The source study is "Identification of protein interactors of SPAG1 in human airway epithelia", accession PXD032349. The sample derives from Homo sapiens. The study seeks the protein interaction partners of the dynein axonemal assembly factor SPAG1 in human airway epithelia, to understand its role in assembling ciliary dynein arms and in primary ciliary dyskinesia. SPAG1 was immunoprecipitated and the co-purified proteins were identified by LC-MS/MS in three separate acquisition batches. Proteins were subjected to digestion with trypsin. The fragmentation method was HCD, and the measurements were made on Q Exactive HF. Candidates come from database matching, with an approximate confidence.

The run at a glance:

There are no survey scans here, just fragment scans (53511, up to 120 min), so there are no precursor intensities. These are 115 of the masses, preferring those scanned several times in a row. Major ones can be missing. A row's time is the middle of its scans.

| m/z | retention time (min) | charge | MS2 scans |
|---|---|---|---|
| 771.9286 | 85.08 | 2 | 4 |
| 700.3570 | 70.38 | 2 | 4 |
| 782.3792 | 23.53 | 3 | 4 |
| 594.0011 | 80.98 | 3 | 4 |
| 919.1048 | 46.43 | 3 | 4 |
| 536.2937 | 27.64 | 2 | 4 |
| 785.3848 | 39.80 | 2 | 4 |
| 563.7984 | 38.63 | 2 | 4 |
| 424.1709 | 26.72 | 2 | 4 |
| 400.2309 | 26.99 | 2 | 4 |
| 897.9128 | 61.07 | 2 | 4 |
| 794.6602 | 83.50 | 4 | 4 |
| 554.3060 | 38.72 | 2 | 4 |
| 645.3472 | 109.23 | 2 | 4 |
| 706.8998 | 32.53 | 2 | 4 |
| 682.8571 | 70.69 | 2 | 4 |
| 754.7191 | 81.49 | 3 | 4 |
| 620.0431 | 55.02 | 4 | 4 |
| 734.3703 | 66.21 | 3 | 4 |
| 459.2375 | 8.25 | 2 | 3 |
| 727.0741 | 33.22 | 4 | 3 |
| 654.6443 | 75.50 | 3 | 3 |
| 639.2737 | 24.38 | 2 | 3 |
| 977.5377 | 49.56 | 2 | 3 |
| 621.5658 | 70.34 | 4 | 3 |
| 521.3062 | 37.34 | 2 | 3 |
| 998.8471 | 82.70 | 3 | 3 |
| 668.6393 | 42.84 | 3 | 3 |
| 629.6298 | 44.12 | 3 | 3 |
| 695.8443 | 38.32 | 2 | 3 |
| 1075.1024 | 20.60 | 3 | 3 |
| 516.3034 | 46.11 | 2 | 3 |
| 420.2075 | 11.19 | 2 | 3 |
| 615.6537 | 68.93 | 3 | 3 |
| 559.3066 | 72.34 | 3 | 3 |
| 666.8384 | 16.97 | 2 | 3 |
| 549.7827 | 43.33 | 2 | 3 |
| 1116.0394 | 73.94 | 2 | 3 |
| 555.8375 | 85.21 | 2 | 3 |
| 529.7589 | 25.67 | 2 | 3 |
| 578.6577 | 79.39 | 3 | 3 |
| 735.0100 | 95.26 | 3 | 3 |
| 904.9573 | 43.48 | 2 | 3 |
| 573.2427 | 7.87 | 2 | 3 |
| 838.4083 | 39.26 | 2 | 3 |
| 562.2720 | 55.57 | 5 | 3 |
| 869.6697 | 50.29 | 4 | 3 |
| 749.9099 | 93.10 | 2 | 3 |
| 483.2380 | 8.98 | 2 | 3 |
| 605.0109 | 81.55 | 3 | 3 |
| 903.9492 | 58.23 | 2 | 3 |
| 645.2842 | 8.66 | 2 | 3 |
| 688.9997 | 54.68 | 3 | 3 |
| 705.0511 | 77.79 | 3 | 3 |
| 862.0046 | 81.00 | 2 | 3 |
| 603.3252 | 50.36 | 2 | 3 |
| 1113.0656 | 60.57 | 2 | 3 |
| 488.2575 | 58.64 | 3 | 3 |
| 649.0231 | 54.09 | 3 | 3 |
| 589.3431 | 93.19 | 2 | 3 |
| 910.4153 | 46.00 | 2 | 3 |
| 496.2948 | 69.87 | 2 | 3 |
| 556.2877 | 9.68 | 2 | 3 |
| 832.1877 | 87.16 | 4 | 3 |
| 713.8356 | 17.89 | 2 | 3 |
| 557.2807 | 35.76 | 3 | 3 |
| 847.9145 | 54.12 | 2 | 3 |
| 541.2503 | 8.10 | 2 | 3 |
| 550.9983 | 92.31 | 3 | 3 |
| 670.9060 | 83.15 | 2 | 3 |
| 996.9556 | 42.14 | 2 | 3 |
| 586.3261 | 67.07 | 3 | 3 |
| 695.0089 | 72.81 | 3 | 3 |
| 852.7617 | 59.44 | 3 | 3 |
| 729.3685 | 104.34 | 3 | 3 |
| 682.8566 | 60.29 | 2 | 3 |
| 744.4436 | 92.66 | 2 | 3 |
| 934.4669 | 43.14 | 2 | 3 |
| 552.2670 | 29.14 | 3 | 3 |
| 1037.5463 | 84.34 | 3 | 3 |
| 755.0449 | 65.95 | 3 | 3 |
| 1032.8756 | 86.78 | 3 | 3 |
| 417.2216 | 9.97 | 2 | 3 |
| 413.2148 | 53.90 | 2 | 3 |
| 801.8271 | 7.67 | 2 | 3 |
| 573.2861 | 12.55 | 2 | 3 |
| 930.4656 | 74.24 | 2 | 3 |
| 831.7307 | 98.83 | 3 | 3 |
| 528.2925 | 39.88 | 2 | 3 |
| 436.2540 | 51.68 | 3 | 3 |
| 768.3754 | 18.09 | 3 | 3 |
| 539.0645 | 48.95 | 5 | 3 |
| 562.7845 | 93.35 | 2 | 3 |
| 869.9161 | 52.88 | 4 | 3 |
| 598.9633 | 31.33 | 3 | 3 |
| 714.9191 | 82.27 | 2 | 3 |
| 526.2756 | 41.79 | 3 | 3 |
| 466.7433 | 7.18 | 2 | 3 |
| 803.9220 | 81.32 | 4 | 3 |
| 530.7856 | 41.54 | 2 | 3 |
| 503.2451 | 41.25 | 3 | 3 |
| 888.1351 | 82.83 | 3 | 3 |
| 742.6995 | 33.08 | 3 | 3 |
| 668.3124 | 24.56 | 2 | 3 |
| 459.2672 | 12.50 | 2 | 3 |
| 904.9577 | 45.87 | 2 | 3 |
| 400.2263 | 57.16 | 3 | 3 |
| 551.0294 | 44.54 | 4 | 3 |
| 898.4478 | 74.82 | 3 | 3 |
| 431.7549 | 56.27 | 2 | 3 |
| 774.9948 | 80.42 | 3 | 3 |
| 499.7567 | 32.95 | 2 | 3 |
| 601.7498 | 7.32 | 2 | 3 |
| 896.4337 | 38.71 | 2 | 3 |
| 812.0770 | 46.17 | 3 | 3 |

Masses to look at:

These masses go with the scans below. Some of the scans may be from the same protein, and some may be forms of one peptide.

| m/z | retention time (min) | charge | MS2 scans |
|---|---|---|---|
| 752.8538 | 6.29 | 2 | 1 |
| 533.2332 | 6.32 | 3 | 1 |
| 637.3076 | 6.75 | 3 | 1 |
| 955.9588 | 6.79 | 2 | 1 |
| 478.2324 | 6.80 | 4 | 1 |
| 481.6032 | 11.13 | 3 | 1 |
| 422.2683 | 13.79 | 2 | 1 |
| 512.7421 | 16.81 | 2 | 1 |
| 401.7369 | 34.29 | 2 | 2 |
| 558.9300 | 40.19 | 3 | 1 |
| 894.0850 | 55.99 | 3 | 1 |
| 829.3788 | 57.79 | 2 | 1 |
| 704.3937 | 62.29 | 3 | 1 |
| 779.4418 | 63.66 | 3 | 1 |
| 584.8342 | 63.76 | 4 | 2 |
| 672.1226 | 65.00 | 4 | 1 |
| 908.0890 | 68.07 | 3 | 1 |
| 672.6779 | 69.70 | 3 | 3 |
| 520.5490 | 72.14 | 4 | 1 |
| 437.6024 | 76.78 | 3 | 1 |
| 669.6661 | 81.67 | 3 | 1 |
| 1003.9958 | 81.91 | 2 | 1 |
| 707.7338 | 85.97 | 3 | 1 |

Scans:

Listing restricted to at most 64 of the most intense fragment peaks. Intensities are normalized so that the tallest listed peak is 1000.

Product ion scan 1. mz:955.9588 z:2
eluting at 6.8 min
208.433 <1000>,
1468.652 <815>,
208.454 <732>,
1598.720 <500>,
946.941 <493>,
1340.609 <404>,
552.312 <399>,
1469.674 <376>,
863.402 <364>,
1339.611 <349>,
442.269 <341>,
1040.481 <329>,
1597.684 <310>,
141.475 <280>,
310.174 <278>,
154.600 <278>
Best match: ALKEEGNQC[Carbamidomethyl]VNDKNYK as its M+1 isotope [90%]
Protein: Sperm-associated antigen 1 (SPAG1, Q07617)
Fragment ions: y2 310.174 | b4 442.269 | y4 552.312 | y14^2+ 863.402 | precursor-NH3^2+ 946.941 | y8 1040.481 | y11 1339.611 | b12-H2O 1340.609 | y12 1468.652 | b13-NH3 1469.674 | y13 1597.684

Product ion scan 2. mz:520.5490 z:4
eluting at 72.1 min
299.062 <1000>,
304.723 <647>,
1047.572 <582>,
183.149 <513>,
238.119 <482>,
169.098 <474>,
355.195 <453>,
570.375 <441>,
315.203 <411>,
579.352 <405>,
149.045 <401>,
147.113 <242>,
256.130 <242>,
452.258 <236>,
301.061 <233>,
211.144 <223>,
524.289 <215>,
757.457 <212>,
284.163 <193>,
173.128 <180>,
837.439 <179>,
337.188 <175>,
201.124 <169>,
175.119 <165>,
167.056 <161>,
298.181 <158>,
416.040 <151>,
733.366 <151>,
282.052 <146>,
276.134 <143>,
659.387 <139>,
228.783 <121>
Best match: LSPIPAVPASVPLQAWHPAK [90%]
Protein: Sperm-associated antigen 1 (SPAG1, Q07617)
Fragment ions: y1 147.113 | a2 173.128 | b2 201.124 | PAS-H2O internal 238.119 | PAS internal 256.130 | SVP internal 284.163 | b3 298.181 | y3 315.203 | y6^2+ 355.195 | y4 452.258 | y9^2+ 524.289 | b6 579.352 | b8-H2O 757.457 | y7 837.439 | y9 1047.572

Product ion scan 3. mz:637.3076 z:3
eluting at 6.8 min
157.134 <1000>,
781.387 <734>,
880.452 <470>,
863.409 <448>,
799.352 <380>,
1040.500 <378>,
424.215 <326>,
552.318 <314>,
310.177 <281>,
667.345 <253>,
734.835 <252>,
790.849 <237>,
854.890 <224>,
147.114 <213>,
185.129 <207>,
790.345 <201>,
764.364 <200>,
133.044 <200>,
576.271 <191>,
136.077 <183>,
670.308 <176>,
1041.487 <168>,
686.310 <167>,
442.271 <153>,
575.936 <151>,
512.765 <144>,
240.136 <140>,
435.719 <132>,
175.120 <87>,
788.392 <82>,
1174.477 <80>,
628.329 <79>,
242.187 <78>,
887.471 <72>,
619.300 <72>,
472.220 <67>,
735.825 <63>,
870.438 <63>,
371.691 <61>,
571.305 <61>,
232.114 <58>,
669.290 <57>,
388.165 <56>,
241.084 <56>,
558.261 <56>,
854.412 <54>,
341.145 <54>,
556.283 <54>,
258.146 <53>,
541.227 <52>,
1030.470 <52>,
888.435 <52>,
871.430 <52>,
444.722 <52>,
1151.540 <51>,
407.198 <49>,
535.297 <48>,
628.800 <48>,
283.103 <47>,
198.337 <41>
Best match: ALKEEGNQC[Carbamidomethyl]VNDKNYK [99%]
Protein: Sperm-associated antigen 1 (SPAG1, Q07617)
Fragment ions: immonium C(cam) 133.044 | immonium Y 136.077 | y1 147.114 | a2 157.134 | b2 185.129 | KE-H2O internal 240.136 | LK internal 242.187 | KE internal 258.146 | y2 310.177 | b7^2+ 371.691 | QC[Carbamidomethyl]V internal 388.165 | y3-NH3 407.198 | y3 424.215 | b8^2+ 435.719 | b4 442.271 | NDKN internal 472.220 | y4-NH3 535.297 | y4 552.318 | b5 571.305 | y14^3+ 575.936 | y9-NH3^2+ 576.271 | b6 628.329 | y5 667.345 | y11^2+ 670.308 | y12^2+ 734.835 | y6-NH3 764.364 | y6 781.387 | y13-H2O^2+ 790.345 | y13-NH3^2+ 790.849 | y13^2+ 799.352 | y14-NH3^2+ 854.890 | y14^2+ 863.409 | b8 870.438 | y7 880.452 | b9 1030.470 | y8 1040.500

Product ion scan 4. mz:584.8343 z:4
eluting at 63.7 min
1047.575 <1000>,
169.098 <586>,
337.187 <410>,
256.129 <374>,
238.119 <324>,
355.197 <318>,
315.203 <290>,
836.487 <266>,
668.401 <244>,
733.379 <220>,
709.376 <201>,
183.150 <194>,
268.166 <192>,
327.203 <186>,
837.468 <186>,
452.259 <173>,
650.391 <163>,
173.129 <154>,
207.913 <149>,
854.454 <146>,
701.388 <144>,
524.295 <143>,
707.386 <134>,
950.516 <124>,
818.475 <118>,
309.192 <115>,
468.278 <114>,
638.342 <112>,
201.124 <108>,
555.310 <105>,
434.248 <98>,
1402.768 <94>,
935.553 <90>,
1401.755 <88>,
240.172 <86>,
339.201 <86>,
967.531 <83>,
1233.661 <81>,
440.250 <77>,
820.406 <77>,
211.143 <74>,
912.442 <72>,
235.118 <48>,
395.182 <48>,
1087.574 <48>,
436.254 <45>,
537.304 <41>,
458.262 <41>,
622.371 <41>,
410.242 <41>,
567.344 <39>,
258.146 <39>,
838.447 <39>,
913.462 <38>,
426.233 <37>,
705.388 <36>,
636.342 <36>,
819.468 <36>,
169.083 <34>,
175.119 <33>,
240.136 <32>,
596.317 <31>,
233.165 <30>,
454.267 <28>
Against scan 2, this peptide measures about 257.14 Da heavier. Shared peaks include scan 2's y3, y4, y6^2+, y9 and y9^2+. Shifted by that mass: scan 2's b2 to 458.262 (b4 here), b3 to 555.310 (b5 here), b6 to 836.487 (b8 here).
Best match: EKLSPIPAVPASVPLQAWHPAK [99%]
Protein: Sperm-associated antigen 1 (SPAG1, Q07617)
Fragment ions: PA internal 169.098 | PI-CO internal 183.150 | y2-NH3 201.124 | PI internal 211.143 | HP internal 235.118 | PAS-H2O internal 238.119 | b2-H2O 240.136 | PAS internal 256.129 | b2 258.146 | PAV internal 268.166 | y3 315.203 | PLQ internal 339.201 | y6^2+ 355.197 | AWH internal 395.182 | b8-NH3^2+ 410.242 | y4-H2O 434.248 | PAVPA internal 436.254 | b4-H2O 440.250 | y4 452.259 | b4 458.262 | b9^2+ 468.278 | y9^2+ 524.295 | b5-H2O 537.304 | b5 555.310 | PLQAW internal 596.317 | y5 638.342 | b6-H2O 650.391 | b6 668.401 | y13^2+ 701.388 | y6 709.376 | PLQAWH internal 733.379 | b8-H2O 818.475 | b8-NH3 819.468 | y7-NH3 820.406 | b8 836.487 | b9 935.553 | y8 950.516 | y9 1047.575 | y11 1233.661 | y13 1401.755 | y13 isotope 1402.768

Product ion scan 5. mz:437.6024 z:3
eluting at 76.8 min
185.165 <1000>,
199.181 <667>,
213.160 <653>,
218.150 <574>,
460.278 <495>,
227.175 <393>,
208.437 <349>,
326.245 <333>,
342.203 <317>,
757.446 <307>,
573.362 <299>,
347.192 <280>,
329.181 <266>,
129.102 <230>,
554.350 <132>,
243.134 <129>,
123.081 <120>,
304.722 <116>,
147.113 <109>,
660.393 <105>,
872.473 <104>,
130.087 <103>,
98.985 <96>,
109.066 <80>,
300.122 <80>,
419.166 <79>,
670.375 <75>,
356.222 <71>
Best match: VILLDPSIIEAK [99%]
Protein: Sperm-associated antigen 1 (SPAG1, Q07617)
Fragment ions: y1-H2O 129.102 | y1-NH3 130.087 | y1 147.113 | a2 185.165 | IL-CO internal 199.181 | b2 213.160 | y2 218.150 | IL internal 227.175 | IE internal 243.134 | DPS internal 300.122 | b3 326.245 | y3-H2O 329.181 | LLD internal 342.203 | y3 347.192 | IIE internal 356.222 | y4 460.278 | b5 554.350 | y5 573.362 | y6 660.393 | y7 757.446 | y8 872.473

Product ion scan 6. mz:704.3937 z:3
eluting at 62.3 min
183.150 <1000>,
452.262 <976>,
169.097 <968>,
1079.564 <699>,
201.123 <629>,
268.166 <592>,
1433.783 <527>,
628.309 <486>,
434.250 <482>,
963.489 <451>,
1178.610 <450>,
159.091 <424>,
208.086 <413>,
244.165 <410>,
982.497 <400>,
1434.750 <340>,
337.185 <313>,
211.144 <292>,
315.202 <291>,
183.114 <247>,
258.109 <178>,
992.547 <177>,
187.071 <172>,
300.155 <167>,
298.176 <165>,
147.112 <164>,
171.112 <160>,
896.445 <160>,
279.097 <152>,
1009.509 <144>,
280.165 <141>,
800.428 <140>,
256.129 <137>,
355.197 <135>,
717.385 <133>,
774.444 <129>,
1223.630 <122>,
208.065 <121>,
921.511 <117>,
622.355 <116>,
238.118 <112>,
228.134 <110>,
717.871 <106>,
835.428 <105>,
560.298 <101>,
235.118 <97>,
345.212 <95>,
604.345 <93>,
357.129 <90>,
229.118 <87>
Best match: LSPIPAVPASVPLQAW[Dioxidation]HPAK [35%]
Protein: Sperm-associated antigen 1 (SPAG1, Q07617), if the peptide is right
Fragment ions: y1 147.112 | immonium W 159.091 | b2-H2O 183.114 | b2 201.123 | PAS-H2O internal 238.118 | PAS internal 256.129 | PAV internal 268.166 | b3-H2O 280.165 | b3 298.176 | y3 315.202 | VPAS internal 355.197 | y4-H2O 434.250 | y4 452.262 | PLQAW[Dioxidation] internal 628.309 | y13^2+ 717.385 | y8 982.497 | y9 1079.564

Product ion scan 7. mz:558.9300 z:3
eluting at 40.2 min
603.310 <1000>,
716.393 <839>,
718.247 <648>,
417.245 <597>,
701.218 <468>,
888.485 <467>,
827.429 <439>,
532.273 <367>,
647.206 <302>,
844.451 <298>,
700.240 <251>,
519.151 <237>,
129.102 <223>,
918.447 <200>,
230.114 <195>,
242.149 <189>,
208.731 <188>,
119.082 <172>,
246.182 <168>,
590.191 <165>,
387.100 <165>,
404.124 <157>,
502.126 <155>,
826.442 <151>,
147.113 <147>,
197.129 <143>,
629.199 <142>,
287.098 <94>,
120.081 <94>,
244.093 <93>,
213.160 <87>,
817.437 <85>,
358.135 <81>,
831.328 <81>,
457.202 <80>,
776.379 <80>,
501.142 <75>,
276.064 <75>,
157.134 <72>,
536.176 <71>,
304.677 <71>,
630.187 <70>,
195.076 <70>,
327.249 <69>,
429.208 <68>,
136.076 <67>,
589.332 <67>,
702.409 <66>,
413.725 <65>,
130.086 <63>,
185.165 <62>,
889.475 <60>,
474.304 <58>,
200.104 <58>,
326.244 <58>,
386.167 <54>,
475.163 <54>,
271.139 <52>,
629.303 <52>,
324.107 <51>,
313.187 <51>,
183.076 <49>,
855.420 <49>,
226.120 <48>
Best match: QDC[Carbamidomethyl]DQALQLADGNVK [99%]
Protein: Sperm-associated antigen 1 (SPAG1, Q07617)
Fragment ions: y1-H2O 129.102 | y1-NH3 130.086 | y1 147.113 | QA internal 200.104 | LQ internal 242.149 | b2 244.093 | y2 246.182 | GNV internal 271.139 | DC[Carbamidomethyl] internal 276.064 | DGN internal 287.098 | QAL internal 313.187 | ADGN internal 358.135 | DGNV internal 386.167 | b3-NH3 387.100 | b3 404.124 | y8-H2O^2+ 413.725 | y4 417.245 | C[Carbamidomethyl]DQA internal 475.163 | b4-H2O 501.142 | b4-NH3 502.126 | b4 519.151 | y5 532.273 | y6 603.310 | b5-H2O 629.199 | b5-NH3 630.187 | b5 647.206 | b6-H2O 700.240 | b6-NH3 701.218 | y7 716.393 | b6 718.247 | y8-H2O 826.442 | y8-NH3 827.429 | b7 831.328 | y8 844.451

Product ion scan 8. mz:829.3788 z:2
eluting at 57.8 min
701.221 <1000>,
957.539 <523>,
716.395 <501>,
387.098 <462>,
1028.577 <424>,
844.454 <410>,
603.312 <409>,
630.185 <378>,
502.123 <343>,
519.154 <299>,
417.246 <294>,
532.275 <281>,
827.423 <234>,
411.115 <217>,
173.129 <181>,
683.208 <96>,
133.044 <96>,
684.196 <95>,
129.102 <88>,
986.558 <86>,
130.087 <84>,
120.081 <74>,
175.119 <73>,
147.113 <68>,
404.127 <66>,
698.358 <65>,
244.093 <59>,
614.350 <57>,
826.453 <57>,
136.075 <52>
Compared with scan 7, this peptide measures about 17.03 Da lighter. Recurring here: scan 7's y1, y4, y5, y6, y7 and y8. Shifted by that mass: scan 7's b3 to 387.098, b4 to 502.123, b5 to 630.185, b6 to 701.221.
Best match: [Gln->pyro-Glu]-QDC[Carbamidomethyl]DQALQLADGNVK [99%]
Protein: Sperm-associated antigen 1 (SPAG1, Q07617)
Fragment ions: y1-H2O 129.102 | y1-NH3 130.087 | immonium C(cam) 133.044 | y1 147.113 | DQ internal 244.093 | b3 387.098 | C[Carbamidomethyl]DQ internal 404.127 | y4 417.246 | b4 502.123 | DC[Carbamidomethyl]DQ internal 519.154 | y5 532.275 | y6 603.312 | b5 630.185 | b6-H2O 683.208 | b6-NH3 684.196 | b6 701.221 | y7 716.395 | y8-NH3 827.423 | y8 844.454 | y9 957.539 | y10 1028.577

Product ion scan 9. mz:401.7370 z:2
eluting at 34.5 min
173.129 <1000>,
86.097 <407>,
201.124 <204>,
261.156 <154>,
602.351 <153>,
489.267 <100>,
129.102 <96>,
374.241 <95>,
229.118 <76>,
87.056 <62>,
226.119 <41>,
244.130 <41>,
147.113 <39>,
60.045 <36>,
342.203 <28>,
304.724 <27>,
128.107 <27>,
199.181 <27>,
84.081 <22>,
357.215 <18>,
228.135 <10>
Best match: SLIDLNK [98%]
Protein: Sperm-associated antigen 1 (SPAG1, Q07617) (or a close relative)
Fragment ions: a1 60.045 | immonium K-NH3 84.081 | immonium L/I 86.097 | immonium N 87.056 | y1-H2O 129.102 | y1 147.113 | a2 173.129 | b2 201.124 | LN internal 228.135 | ID internal 229.118 | y2-NH3 244.130 | y2 261.156 | LID internal 342.203 | y3-NH3 357.215 | y3 374.241 | y4 489.267 | y5 602.351

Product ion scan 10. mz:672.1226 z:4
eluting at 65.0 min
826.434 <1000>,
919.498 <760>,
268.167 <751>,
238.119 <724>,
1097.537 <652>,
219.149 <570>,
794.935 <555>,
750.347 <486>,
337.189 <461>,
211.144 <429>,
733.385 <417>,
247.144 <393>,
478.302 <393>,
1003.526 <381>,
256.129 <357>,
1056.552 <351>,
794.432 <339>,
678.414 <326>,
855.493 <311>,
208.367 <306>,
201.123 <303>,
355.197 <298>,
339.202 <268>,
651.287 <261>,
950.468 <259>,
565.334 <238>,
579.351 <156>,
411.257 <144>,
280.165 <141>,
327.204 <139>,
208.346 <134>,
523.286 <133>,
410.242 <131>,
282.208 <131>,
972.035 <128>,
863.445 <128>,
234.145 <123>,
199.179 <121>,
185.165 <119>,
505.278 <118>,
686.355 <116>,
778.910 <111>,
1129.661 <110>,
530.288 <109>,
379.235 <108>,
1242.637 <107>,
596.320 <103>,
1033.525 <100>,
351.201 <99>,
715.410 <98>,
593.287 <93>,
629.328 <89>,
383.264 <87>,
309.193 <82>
Best match: LSPIPAVPASVPLQAWHPAKEM[Oxidation]ISK as its M+2 isotope [90%]
Protein: Sperm-associated antigen 1 (SPAG1, Q07617)
Fragment ions: b2 201.123 | y2 234.145 | PAS-H2O internal 238.119 | PAS internal 256.129 | PAV internal 268.167 | b3-H2O 280.165 | PLQ internal 339.202 | VPAS internal 355.197 | PIPA internal 379.235 | a4 383.264 | PLQA internal 410.242 | b4 411.257 | PIPAV internal 478.302 | PAVPAS internal 523.286 | PASVPL internal 565.334 | b6 579.351 | PLQAW internal 596.320 | b7 678.414 | PAKEM[Oxidation]I internal 686.355 | y6-H2O 733.385 | y14-CH4SO^2+ 794.432 | y14-CH4SO^2+ isotope 794.935 | y14^2+ 826.434 | y8-CH4SO 855.493 | y8 919.498 | y18^2+ 1003.526 | y9 1056.552 | b12 1129.661 | y10 1242.637

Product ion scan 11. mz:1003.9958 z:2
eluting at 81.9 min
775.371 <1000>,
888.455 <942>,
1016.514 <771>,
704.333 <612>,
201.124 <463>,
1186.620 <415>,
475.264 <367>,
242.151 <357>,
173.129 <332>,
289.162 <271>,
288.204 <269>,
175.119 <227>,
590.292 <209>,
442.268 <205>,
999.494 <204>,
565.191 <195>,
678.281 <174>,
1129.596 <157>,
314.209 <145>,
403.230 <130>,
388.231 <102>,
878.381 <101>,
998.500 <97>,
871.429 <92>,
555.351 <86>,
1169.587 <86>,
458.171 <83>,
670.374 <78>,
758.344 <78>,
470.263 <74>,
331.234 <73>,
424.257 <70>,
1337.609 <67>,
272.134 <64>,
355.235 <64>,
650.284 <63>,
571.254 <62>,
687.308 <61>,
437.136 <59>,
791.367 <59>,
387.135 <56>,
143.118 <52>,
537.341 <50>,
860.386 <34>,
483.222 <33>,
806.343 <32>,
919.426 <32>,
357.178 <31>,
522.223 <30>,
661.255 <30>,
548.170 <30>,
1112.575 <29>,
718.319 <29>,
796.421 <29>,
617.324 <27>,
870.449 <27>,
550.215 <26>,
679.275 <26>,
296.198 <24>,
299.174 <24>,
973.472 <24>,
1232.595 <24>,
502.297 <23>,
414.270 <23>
Best match: TVLQIDC[Trioxidation]GLQLANDSVNR [90%]
Protein: Sperm-associated antigen 1 (SPAG1, Q07617)
Fragment ions: a2 173.129 | y1 175.119 | b2 201.124 | LQ internal 242.151 | y2-NH3 272.134 | y2 289.162 | b3-H2O 296.198 | GLQ internal 299.174 | b3 314.209 | LQI internal 355.235 | QID internal 357.178 | y3 388.231 | a4 414.270 | b4-H2O 424.257 | IDC[Trioxidation]G internal 437.136 | b4 442.268 | LQID internal 470.263 | y4 475.264 | b5-H2O 537.341 | b5 555.351 | y5 590.292 | b6 670.374 | y6-NH3 687.308 | y6 704.333 | y13-NH3^2+ 718.319 | y7-NH3 758.344 | y7 775.371 | b8-H2O 860.386 | y8-H2O 870.449 | y8-NH3 871.429 | y8 888.455 | b9-H2O 973.472 | y9-H2O 998.500 | y9-NH3 999.494 | y9 1016.514 | y10-NH3 1112.575 | y10 1129.596 | y11-NH3 1169.587 | y11 1186.620 | y12 1337.609

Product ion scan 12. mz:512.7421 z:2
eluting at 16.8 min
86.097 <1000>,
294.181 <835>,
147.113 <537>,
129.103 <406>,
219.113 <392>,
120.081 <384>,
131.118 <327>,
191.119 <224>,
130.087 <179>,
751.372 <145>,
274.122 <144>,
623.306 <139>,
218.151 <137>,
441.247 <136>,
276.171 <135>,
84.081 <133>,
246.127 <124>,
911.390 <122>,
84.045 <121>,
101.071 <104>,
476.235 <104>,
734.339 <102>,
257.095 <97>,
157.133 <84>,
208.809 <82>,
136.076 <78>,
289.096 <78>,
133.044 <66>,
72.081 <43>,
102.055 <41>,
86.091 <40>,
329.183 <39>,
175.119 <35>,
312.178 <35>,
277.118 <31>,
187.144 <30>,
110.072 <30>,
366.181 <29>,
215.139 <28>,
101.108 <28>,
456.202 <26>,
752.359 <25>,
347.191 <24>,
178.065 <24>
Best match: LC[Carbamidomethyl]QFEEAK [99%]
Protein: Sperm-associated antigen 1 (SPAG1, Q07617)
Fragment ions: immonium E-H2O 84.045 | immonium K-NH3 84.081 | immonium L/I 86.097 | immonium Q 101.071 | immonium K 101.108 | immonium E 102.055 | immonium F 120.081 | y1-H2O 129.103 | y1-NH3 130.087 | immonium C(cam) 133.044 | y1 147.113 | y2 218.151 | a2 246.127 | b2 274.122 | FE internal 277.118 | C[Carbamidomethyl]Q internal 289.096 | y3-H2O 329.183 | y3 347.191 | y7^2+ 456.202 | y4 476.235 | y5 623.306 | y6-NH3 734.339 | y6 751.372 | y7 911.390

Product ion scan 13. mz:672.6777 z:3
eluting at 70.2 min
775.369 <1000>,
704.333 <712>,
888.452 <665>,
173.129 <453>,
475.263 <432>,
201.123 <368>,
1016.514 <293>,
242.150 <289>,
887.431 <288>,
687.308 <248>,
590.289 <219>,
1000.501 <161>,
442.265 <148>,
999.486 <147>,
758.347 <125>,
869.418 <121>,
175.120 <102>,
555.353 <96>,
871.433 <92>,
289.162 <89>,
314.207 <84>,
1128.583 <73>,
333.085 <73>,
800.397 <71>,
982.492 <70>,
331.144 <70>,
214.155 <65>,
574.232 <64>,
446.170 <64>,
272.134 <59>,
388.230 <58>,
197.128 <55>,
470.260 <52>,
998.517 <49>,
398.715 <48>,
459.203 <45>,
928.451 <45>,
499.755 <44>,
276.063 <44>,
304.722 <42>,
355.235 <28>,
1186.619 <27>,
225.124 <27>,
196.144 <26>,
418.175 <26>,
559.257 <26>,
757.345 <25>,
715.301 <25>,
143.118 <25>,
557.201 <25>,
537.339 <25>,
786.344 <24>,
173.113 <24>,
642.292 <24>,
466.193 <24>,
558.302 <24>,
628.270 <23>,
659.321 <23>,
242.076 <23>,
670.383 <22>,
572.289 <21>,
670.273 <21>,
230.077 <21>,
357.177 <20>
Against scan 11, the neutral mass is about 9.03 Da heavier. Recurring here: scan 11's y3, y4, y5, y6, y7, y8, y9 and y11.
Best match: TVLQIDC[Carbamidomethyl]GLQLANDSVNR [99%]
Protein: Sperm-associated antigen 1 (SPAG1, Q07617)
Fragment ions: a2 173.129 | y1 175.120 | b2 201.123 | LQ-CO internal 214.155 | ND internal 230.077 | LQ internal 242.150 | y2-NH3 272.134 | DC[Carbamidomethyl] internal 276.063 | y2 289.162 | b3 314.207 | C[Carbamidomethyl]GL internal 331.144 | DC[Carbamidomethyl]G internal 333.085 | LQI internal 355.235 | QID internal 357.177 | y3 388.230 | b4 442.265 | IDC[Carbamidomethyl]G internal 446.170 | C[Carbamidomethyl]GLQ internal 459.203 | LQID internal 470.260 | y4 475.263 | y9-H2O^2+ 499.755 | b5-H2O 537.339 | b5 555.353 | y5 590.289 | b6 670.383 | y6-NH3 687.308 | y6 704.333 | y7-NH3 758.347 | y7 775.369 | b8-H2O 869.418 | y8-NH3 871.433 | b8 887.431 | y8 888.452 | y9-NH3 999.486 | y9 1016.514 | b10 1128.583 | y11 1186.619

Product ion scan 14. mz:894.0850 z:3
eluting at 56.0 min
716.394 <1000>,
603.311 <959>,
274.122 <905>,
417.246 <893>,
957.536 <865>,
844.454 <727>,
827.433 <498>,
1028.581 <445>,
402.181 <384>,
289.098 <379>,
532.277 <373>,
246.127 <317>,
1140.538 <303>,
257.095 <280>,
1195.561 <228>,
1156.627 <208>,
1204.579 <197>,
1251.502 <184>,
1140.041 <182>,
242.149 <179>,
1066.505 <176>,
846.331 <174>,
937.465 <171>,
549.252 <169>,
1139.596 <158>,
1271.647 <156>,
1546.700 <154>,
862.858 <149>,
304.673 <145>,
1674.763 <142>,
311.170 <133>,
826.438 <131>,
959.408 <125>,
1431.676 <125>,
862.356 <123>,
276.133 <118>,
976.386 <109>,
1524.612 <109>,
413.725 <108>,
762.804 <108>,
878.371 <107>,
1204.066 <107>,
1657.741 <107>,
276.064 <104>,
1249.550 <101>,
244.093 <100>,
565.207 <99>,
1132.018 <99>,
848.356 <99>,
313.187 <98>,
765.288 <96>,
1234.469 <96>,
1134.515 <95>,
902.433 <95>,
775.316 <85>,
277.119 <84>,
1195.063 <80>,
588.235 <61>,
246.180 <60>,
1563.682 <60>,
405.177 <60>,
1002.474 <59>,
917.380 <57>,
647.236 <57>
Relative to scan 7, the neutral mass is about 1005.47 Da heavier. Recurring here: scan 7's y2, y4, y5, y6, y7 and y8. Shifted by that mass: scan 7's b2 to 1249.550 (b10 here), b4 to 1524.612 (b12 here).
Best match: LC[Carbamidomethyl]QFEEAKQDC[Carbamidomethyl]DQALQLADGNVK [99%]
Protein: Sperm-associated antigen 1 (SPAG1, Q07617)
Fragment ions: LQ internal 242.149 | QD internal 244.093 | a2 246.127 | y2 246.180 | b2 274.122 | DC[Carbamidomethyl] internal 276.064 | QF internal 276.133 | FE internal 277.119 | C[Carbamidomethyl]Q internal 289.098 | QAL internal 313.187 | b3 402.181 | QFE internal 405.177 | y8-H2O^2+ 413.725 | y4 417.246 | y5 532.277 | b4 549.252 | C[Carbamidomethyl]QFE internal 565.207 | y6 603.311 | y7 716.394 | b12^2+ 762.804 | y8-H2O 826.438 | y8-NH3 827.433 | y8 844.454 | b14^2+ 862.356 | b14^2+ isotope 862.858 | b7 878.371 | y17^2+ 937.465 | y9 957.536 | y10 1028.581 | y19^2+ 1066.505 | b9 1134.515 | y11-NH3 1139.596 | y20^2+ 1140.041 | y20^2+ isotope 1140.538 | y11 1156.627 | y21-H2O^2+ 1195.063 | y21-NH3^2+ 1195.561 | y21^2+ 1204.066 | b10 1249.550 | y12 1271.647 | y13 1431.676 | b12 1524.612 | y14 1546.700 | y15-NH3 1657.741 | y15 1674.763

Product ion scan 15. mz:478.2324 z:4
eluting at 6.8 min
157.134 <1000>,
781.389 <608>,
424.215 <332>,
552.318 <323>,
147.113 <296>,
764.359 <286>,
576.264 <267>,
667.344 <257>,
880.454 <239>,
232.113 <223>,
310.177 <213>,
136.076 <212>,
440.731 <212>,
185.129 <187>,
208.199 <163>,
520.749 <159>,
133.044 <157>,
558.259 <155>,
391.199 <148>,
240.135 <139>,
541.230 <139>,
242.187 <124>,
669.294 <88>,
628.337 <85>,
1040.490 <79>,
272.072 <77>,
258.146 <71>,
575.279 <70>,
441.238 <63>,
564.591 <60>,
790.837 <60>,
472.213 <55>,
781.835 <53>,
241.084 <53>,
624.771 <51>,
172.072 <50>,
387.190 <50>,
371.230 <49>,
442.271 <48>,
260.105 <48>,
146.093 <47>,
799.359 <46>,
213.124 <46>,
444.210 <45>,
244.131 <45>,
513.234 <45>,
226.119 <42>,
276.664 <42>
Same neutral mass as scan 3, in a different charge state and at about the same time. Recurring here: that scan's y2, y3, y4, y5, y6, y7, y8 and y13^2+.
Best match: ALKEEGNQC[Carbamidomethyl]VNDKNYK [99%]
Protein: Sperm-associated antigen 1 (SPAG1, Q07617)
Fragment ions: immonium C(cam) 133.044 | immonium Y 136.076 | y1 147.113 | a2 157.134 | GN internal 172.072 | b2 185.129 | b4-NH3^2+ 213.124 | KE-H2O internal 240.135 | LK internal 242.187 | DK internal 244.131 | KE internal 258.146 | y4^2+ 276.664 | y2 310.177 | LKE internal 371.230 | KEE internal 387.190 | y6^2+ 391.199 | y3 424.215 | y7^2+ 440.731 | b4 442.271 | KEEG internal 444.210 | y8^2+ 520.749 | y4 552.318 | y9-NH3^2+ 576.264 | b6 628.337 | y5 667.344 | y6-NH3 764.359 | y6 781.389 | y13-NH3^2+ 790.837 | y13^2+ 799.359 | y7 880.454 | y8 1040.490

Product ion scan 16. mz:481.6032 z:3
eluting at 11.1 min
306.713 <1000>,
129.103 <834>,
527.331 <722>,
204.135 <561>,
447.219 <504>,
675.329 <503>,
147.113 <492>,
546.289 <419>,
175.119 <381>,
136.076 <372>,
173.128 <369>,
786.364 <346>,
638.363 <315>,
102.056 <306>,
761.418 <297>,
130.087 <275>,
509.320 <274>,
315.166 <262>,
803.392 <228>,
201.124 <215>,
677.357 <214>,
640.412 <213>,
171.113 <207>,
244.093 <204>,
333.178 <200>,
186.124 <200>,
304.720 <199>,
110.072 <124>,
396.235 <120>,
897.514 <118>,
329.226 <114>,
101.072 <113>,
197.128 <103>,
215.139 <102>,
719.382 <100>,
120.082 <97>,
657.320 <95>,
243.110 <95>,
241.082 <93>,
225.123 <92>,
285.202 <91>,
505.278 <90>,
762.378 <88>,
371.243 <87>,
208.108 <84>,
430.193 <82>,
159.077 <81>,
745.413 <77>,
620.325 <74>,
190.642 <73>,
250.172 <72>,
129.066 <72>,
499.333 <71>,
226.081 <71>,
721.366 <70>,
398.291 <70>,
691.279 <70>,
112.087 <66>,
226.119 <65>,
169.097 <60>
Best match: RKIEIQEVNEGK [99%]
Protein: Sperm-associated antigen 1 (SPAG1, Q07617)
Fragment ions: immonium Q 101.072 | immonium E 102.056 | immonium R-NH3 112.087 | y1-H2O 129.103 | y1-NH3 130.087 | y1 147.113 | y2-H2O 186.124 | b3-H2O^2+ 190.642 | y2 204.135 | NE-H2O internal 226.081 | NE internal 244.093 | b2 285.202 | y3-H2O 315.166 | y3 333.178 | b3 398.291 | y4-NH3 430.193 | y4 447.219 | a4 499.333 | b4-H2O 509.320 | b4 527.331 | y5 546.289 | b5 640.412 | y6-H2O 657.320 | y6 675.329 | y7-NH3 786.364 | y7 803.392 | b7 897.514

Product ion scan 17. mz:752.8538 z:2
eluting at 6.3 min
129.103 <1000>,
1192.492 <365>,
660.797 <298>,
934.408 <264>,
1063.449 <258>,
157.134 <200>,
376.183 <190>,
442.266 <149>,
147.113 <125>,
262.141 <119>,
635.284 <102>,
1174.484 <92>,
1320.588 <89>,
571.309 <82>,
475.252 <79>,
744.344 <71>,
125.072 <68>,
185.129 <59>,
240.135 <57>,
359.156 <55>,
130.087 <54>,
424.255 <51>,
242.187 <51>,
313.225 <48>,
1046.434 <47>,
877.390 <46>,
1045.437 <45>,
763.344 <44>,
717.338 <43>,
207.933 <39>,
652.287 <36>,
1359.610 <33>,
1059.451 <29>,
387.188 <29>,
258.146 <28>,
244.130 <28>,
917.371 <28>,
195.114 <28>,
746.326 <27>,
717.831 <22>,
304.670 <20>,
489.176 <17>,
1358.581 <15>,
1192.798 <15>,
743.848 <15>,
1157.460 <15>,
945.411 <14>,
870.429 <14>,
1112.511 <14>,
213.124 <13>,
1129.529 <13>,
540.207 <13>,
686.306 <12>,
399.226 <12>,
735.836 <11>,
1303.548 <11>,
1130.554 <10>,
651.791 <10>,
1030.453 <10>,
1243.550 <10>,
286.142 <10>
Relative to scan 15, the neutral mass is about 405.21 Da lighter. The peaks in common include scan 15's b2, b4 and y1. Moved by the same mass: that scan's y5 to 262.141 (y2 here), y6 to 376.183 (y3 here), y7 to 475.252 (y4 here), y8 to 635.284 (y5 here).
Best match: ALKEEGNQC[Carbamidomethyl]VNDK [99%]
Protein: Sperm-associated antigen 1 (SPAG1, Q07617)
Fragment ions: y1-H2O 129.103 | y1-NH3 130.087 | y1 147.113 | a2 157.134 | b2 185.129 | KE-H2O internal 240.135 | LK internal 242.187 | y2-H2O 244.130 | KE internal 258.146 | y2 262.141 | b3 313.225 | y3-NH3 359.156 | y3 376.183 | KEE internal 387.188 | b4-H2O 424.255 | b4 442.266 | y4 475.252 | C[Carbamidomethyl]VND internal 489.176 | b5 571.309 | y5 635.284 | y11-H2O^2+ 651.791 | y11-NH3^2+ 652.287 | y11^2+ 660.797 | y12^2+ 717.338 | precursor-H2O^2+ 743.848 | precursor-NH3^2+ 744.344 | y6 763.344 | b8 870.429 | y7 877.390 | y8-NH3 917.371 | y8 934.408 | b9 1030.453 | y9-H2O 1045.437 | y9-NH3 1046.434 | y9 1063.449 | b10-NH3 1112.511 | b10 1129.529 | y10-H2O 1174.484 | y10 1192.492 | y11-NH3 1303.548 | y11 1320.588

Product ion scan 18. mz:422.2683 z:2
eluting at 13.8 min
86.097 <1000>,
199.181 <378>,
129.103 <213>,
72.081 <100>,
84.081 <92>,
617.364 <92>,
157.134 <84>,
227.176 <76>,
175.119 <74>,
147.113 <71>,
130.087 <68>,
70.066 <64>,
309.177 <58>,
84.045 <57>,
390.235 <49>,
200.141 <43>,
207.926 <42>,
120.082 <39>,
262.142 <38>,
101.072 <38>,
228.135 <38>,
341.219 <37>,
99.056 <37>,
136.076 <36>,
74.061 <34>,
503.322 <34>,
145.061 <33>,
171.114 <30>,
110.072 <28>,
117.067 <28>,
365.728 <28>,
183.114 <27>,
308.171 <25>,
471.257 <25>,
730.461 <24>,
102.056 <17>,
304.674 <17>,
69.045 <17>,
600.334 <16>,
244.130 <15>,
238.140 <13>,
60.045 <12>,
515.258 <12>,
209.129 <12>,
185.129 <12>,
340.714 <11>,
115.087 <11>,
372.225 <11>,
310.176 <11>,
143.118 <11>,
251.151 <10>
Best match: LLNLKDK [99%]
Protein: Sperm-associated antigen 1 (SPAG1, Q07617)
Fragment ions: immonium K-NH3 84.081 | immonium L/I 86.097 | y1-H2O 129.103 | y1-NH3 130.087 | y1 147.113 | a2 199.181 | LN-CO internal 200.141 | b2 227.176 | LN internal 228.135 | y2-H2O 244.130 | y2 262.142 | b3 341.219 | y6^2+ 365.728 | y3-H2O 372.225 | y3 390.235 | NLKD internal 471.257 | y4 503.322 | y5-NH3 600.334 | y5 617.364

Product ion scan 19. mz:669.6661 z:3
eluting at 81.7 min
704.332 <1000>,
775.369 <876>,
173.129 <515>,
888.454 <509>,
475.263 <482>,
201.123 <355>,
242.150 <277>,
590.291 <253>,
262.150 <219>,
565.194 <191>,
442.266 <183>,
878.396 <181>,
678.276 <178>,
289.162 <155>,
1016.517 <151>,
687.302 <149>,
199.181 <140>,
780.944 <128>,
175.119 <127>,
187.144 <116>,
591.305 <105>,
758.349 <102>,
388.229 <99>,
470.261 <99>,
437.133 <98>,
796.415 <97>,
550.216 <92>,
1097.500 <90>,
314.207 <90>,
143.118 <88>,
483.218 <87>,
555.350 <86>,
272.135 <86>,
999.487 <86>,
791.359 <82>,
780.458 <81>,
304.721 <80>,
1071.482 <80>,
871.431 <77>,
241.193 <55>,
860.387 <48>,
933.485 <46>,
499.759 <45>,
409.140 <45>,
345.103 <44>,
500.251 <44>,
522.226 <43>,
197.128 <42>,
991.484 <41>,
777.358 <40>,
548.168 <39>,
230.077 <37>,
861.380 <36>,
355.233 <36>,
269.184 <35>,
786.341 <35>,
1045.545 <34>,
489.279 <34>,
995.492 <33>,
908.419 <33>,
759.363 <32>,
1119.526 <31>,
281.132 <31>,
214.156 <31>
Same neutral mass as scan 11, in a different charge state and at about the same time. The peaks in common include scan 11's y2, y3, y4, y5, y6, y7, y8 and y9.
Best match: TVLQIDC[Trioxidation]GLQLANDSVNR [85%]
Protein: Sperm-associated antigen 1 (SPAG1, Q07617)
Fragment ions: a2 173.129 | y1 175.119 | b2 201.123 | LQ-CO internal 214.156 | ND internal 230.077 | LQ internal 242.150 | y2-NH3 272.135 | y2 289.162 | b3 314.207 | LQI internal 355.233 | y3 388.229 | IDC[Trioxidation]G internal 437.133 | b4 442.266 | LQID internal 470.261 | y4 475.263 | y9-H2O^2+ 499.759 | y9-NH3^2+ 500.251 | b5 555.350 | y5 590.291 | y6-NH3 687.302 | y6 704.332 | y7-NH3 758.349 | y7 775.369 | b8-H2O 860.387 | y8-NH3 871.431 | b8 878.396 | y8 888.454 | b9 991.484 | y9-NH3 999.487 | y9 1016.517 | b10 1119.526

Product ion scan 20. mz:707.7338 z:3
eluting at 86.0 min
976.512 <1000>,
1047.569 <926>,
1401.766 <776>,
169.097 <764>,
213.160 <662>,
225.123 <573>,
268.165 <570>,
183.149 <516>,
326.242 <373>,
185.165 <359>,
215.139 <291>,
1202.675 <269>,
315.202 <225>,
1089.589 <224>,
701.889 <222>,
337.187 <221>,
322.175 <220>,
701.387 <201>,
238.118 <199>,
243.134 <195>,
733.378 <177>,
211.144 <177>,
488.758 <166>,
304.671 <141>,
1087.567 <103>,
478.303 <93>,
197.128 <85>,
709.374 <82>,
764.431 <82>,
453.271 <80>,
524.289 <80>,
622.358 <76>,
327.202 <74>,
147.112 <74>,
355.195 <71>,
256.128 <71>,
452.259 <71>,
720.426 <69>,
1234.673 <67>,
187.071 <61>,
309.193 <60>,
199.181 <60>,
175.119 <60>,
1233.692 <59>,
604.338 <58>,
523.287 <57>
Best match: [Acetyl]-LSPIPAVPASVPLQAWHPAK [40%]
Protein: Sperm-associated antigen 1 (SPAG1, Q07617), if the peptide is right
Fragment ions: y1 147.112 | a2 215.139 | b2-H2O 225.123 | PAS-H2O internal 238.118 | b2 243.134 | PAS internal 256.128 | PAV internal 268.165 | y3 315.202 | b3-H2O 322.175 | y6^2+ 355.195 | y4 452.259 | b4 453.271 | PIPAV internal 478.303 | PAVPAS internal 523.287 | y9^2+ 524.289 | y13^2+ 701.387 | y13^2+ isotope 701.889 | y6 709.374 | b7 720.426 | PLQAWH internal 733.378 | y9 1047.569 | y11 1233.692 | y13 1401.766

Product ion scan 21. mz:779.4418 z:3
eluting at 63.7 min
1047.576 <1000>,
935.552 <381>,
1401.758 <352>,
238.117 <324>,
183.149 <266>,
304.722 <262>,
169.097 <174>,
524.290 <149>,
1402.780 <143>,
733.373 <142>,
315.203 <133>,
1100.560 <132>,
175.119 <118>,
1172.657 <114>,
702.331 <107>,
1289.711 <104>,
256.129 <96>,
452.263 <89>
The same neutral mass as scan 4, at another charge and at about the same time. The peaks in common include scan 4's b9, y3, y4, y9, y9^2+ and y13.
Best match: EKLSPIPAVPASVPLQAWHPAK [60%]
Protein: Sperm-associated antigen 1 (SPAG1, Q07617), if the peptide is right
Fragment ions: PA internal 169.097 | PAS-H2O internal 238.117 | PAS internal 256.129 | y3 315.203 | y4 452.263 | y9^2+ 524.290 | PLQAWH internal 733.373 | b9 935.552 | y9 1047.576 | b12-H2O 1172.657 | y13 1401.758

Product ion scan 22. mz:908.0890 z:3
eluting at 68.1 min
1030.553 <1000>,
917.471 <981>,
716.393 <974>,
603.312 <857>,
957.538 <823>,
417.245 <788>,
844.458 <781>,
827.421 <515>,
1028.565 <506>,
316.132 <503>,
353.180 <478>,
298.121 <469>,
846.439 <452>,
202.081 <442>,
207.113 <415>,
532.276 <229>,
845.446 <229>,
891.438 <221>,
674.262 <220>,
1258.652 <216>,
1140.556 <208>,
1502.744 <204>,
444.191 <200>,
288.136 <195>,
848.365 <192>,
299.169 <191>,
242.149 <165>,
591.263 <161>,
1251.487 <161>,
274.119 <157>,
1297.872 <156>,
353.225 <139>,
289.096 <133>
Best match: [Acetyl]-LC[Carbamidomethyl]QFEEAKQDC[Carbamidomethyl]DQALQLADGNVK [40%]
Protein: Sperm-associated antigen 1 (SPAG1, Q07617), if the peptide is right
Fragment ions: LQ internal 242.149 | a2 288.136 | C[Carbamidomethyl]Q internal 289.096 | b2-H2O 298.121 | b2 316.132 | y4 417.245 | b3 444.191 | y5 532.276 | b4 591.263 | y6 603.312 | y7 716.393 | y8-NH3 827.421 | y8 844.458 | y9 957.538 | y10 1028.565

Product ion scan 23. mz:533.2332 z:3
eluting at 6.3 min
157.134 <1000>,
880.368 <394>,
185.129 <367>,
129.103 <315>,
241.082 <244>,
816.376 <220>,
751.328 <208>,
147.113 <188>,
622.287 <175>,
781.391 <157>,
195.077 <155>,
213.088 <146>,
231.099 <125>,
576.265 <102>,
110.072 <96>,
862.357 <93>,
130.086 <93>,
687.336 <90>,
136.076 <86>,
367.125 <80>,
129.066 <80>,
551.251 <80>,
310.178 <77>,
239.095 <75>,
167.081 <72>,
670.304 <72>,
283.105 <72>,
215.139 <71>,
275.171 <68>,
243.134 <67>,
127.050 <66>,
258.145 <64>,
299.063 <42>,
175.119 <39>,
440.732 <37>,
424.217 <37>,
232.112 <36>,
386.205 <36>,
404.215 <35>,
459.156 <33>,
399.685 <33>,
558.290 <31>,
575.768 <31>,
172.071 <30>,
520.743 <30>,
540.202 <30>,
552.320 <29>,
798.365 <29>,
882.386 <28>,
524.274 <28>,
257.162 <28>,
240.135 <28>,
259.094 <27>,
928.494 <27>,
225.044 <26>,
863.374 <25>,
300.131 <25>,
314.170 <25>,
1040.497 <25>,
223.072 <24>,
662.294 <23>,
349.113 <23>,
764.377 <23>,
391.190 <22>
Relative to scan 15, the neutral mass is about 312.22 Da lighter. The peaks in common include scan 15's y2, y3, y4, y6, y6^2+, y7^2+, y8 and y8^2+.
Best match: EEGNQC[Carbamidomethyl]VNDKNYK [99%]
Protein: Sperm-associated antigen 1 (SPAG1, Q07617)
Fragment ions: y1-H2O 129.103 | y1-NH3 130.086 | immonium Y 136.076 | y1 147.113 | a2 231.099 | b2-H2O 241.082 | b2 259.094 | GNQ internal 300.131 | y2 310.178 | y6^2+ 391.190 | y3 424.217 | y7^2+ 440.732 | y8^2+ 520.743 | b5-H2O 540.202 | y4 552.320 | y9-H2O^2+ 575.768 | y9-NH3^2+ 576.265 | y11^2+ 670.304 | y6 781.391 | y8 1040.497
Probably mixed in: ALEEAM[Oxidation]EQK, charge 2, m/z 532.75; its peaks: b2 185.129 | y2 275.171 | b3 314.170 | y3 404.215 | y4 551.251 | y5 622.287 | y6 751.328

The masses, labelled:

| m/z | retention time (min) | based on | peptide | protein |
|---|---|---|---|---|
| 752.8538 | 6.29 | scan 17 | ALKEEGNQC[Carbamidomethyl]VNDK | SPAG1 |
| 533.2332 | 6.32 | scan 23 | EEGNQC[Carbamidomethyl]VNDKNYK | SPAG1 |
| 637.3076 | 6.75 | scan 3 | ALKEEGNQC[Carbamidomethyl]VNDKNYK | SPAG1 |
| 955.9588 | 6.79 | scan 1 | ALKEEGNQC[Carbamidomethyl]VNDKNYK as its M+1 isotope | SPAG1 |
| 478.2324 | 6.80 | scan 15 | ALKEEGNQC[Carbamidomethyl]VNDKNYK | SPAG1 |
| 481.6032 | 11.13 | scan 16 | RKIEIQEVNEGK | SPAG1 |
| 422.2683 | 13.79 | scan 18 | LLNLKDK | SPAG1 |
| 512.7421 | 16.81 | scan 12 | LC[Carbamidomethyl]QFEEAK | SPAG1 |
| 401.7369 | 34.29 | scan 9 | SLIDLNK | SPAG1 (or a close relative) |
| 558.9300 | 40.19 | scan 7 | QDC[Carbamidomethyl]DQALQLADGNVK | SPAG1 |
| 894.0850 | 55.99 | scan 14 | LC[Carbamidomethyl]QFEEAKQDC[Carbamidomethyl]DQALQLADGNVK | SPAG1 |
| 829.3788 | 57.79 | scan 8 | [Gln->pyro-Glu]-QDC[Carbamidomethyl]DQALQLADGNVK | SPAG1 |
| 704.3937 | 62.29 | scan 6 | LSPIPAVPASVPLQAW[Dioxidation]HPAK (only a guess) | SPAG1, if the peptide is right |
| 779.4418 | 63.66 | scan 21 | EKLSPIPAVPASVPLQAWHPAK (uncertain) | SPAG1, if the peptide is right |
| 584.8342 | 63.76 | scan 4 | EKLSPIPAVPASVPLQAWHPAK | SPAG1 |
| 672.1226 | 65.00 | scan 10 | LSPIPAVPASVPLQAWHPAKEM[Oxidation]ISK as its M+2 isotope | SPAG1 |
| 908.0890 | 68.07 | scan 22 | [Acetyl]-LC[Carbamidomethyl]QFEEAKQDC[Carbamidomethyl]DQALQLADGNVK (only a guess) | SPAG1, if the peptide is right |
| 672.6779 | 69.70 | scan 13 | TVLQIDC[Carbamidomethyl]GLQLANDSVNR | SPAG1 |
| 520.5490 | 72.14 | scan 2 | LSPIPAVPASVPLQAWHPAK | SPAG1 |
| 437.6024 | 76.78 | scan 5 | VILLDPSIIEAK | SPAG1 |
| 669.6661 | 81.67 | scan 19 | TVLQIDC[Trioxidation]GLQLANDSVNR | SPAG1 |
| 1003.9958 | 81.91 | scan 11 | TVLQIDC[Trioxidation]GLQLANDSVNR | SPAG1 |
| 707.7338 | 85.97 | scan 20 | [Acetyl]-LSPIPAVPASVPLQAWHPAK (only a guess) | SPAG1, if the peptide is right |

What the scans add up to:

- Scans 1, 2, 3, 4, 5, 7, 8, 9, 10, 11, 12, 13, 14, 15, 16, 17, 18, 19 and 23: 14 peptides of Sperm-associated antigen 1 (SPAG1, Q07617). These scans cover residues 546-563, 578-604, 625-640, 670-692, 710-728, 737-743 and 754-765 of its 926 residues. 1 of the peptides could also come from a close relative. Scans 6, 20, 21 and 22 may belong here too.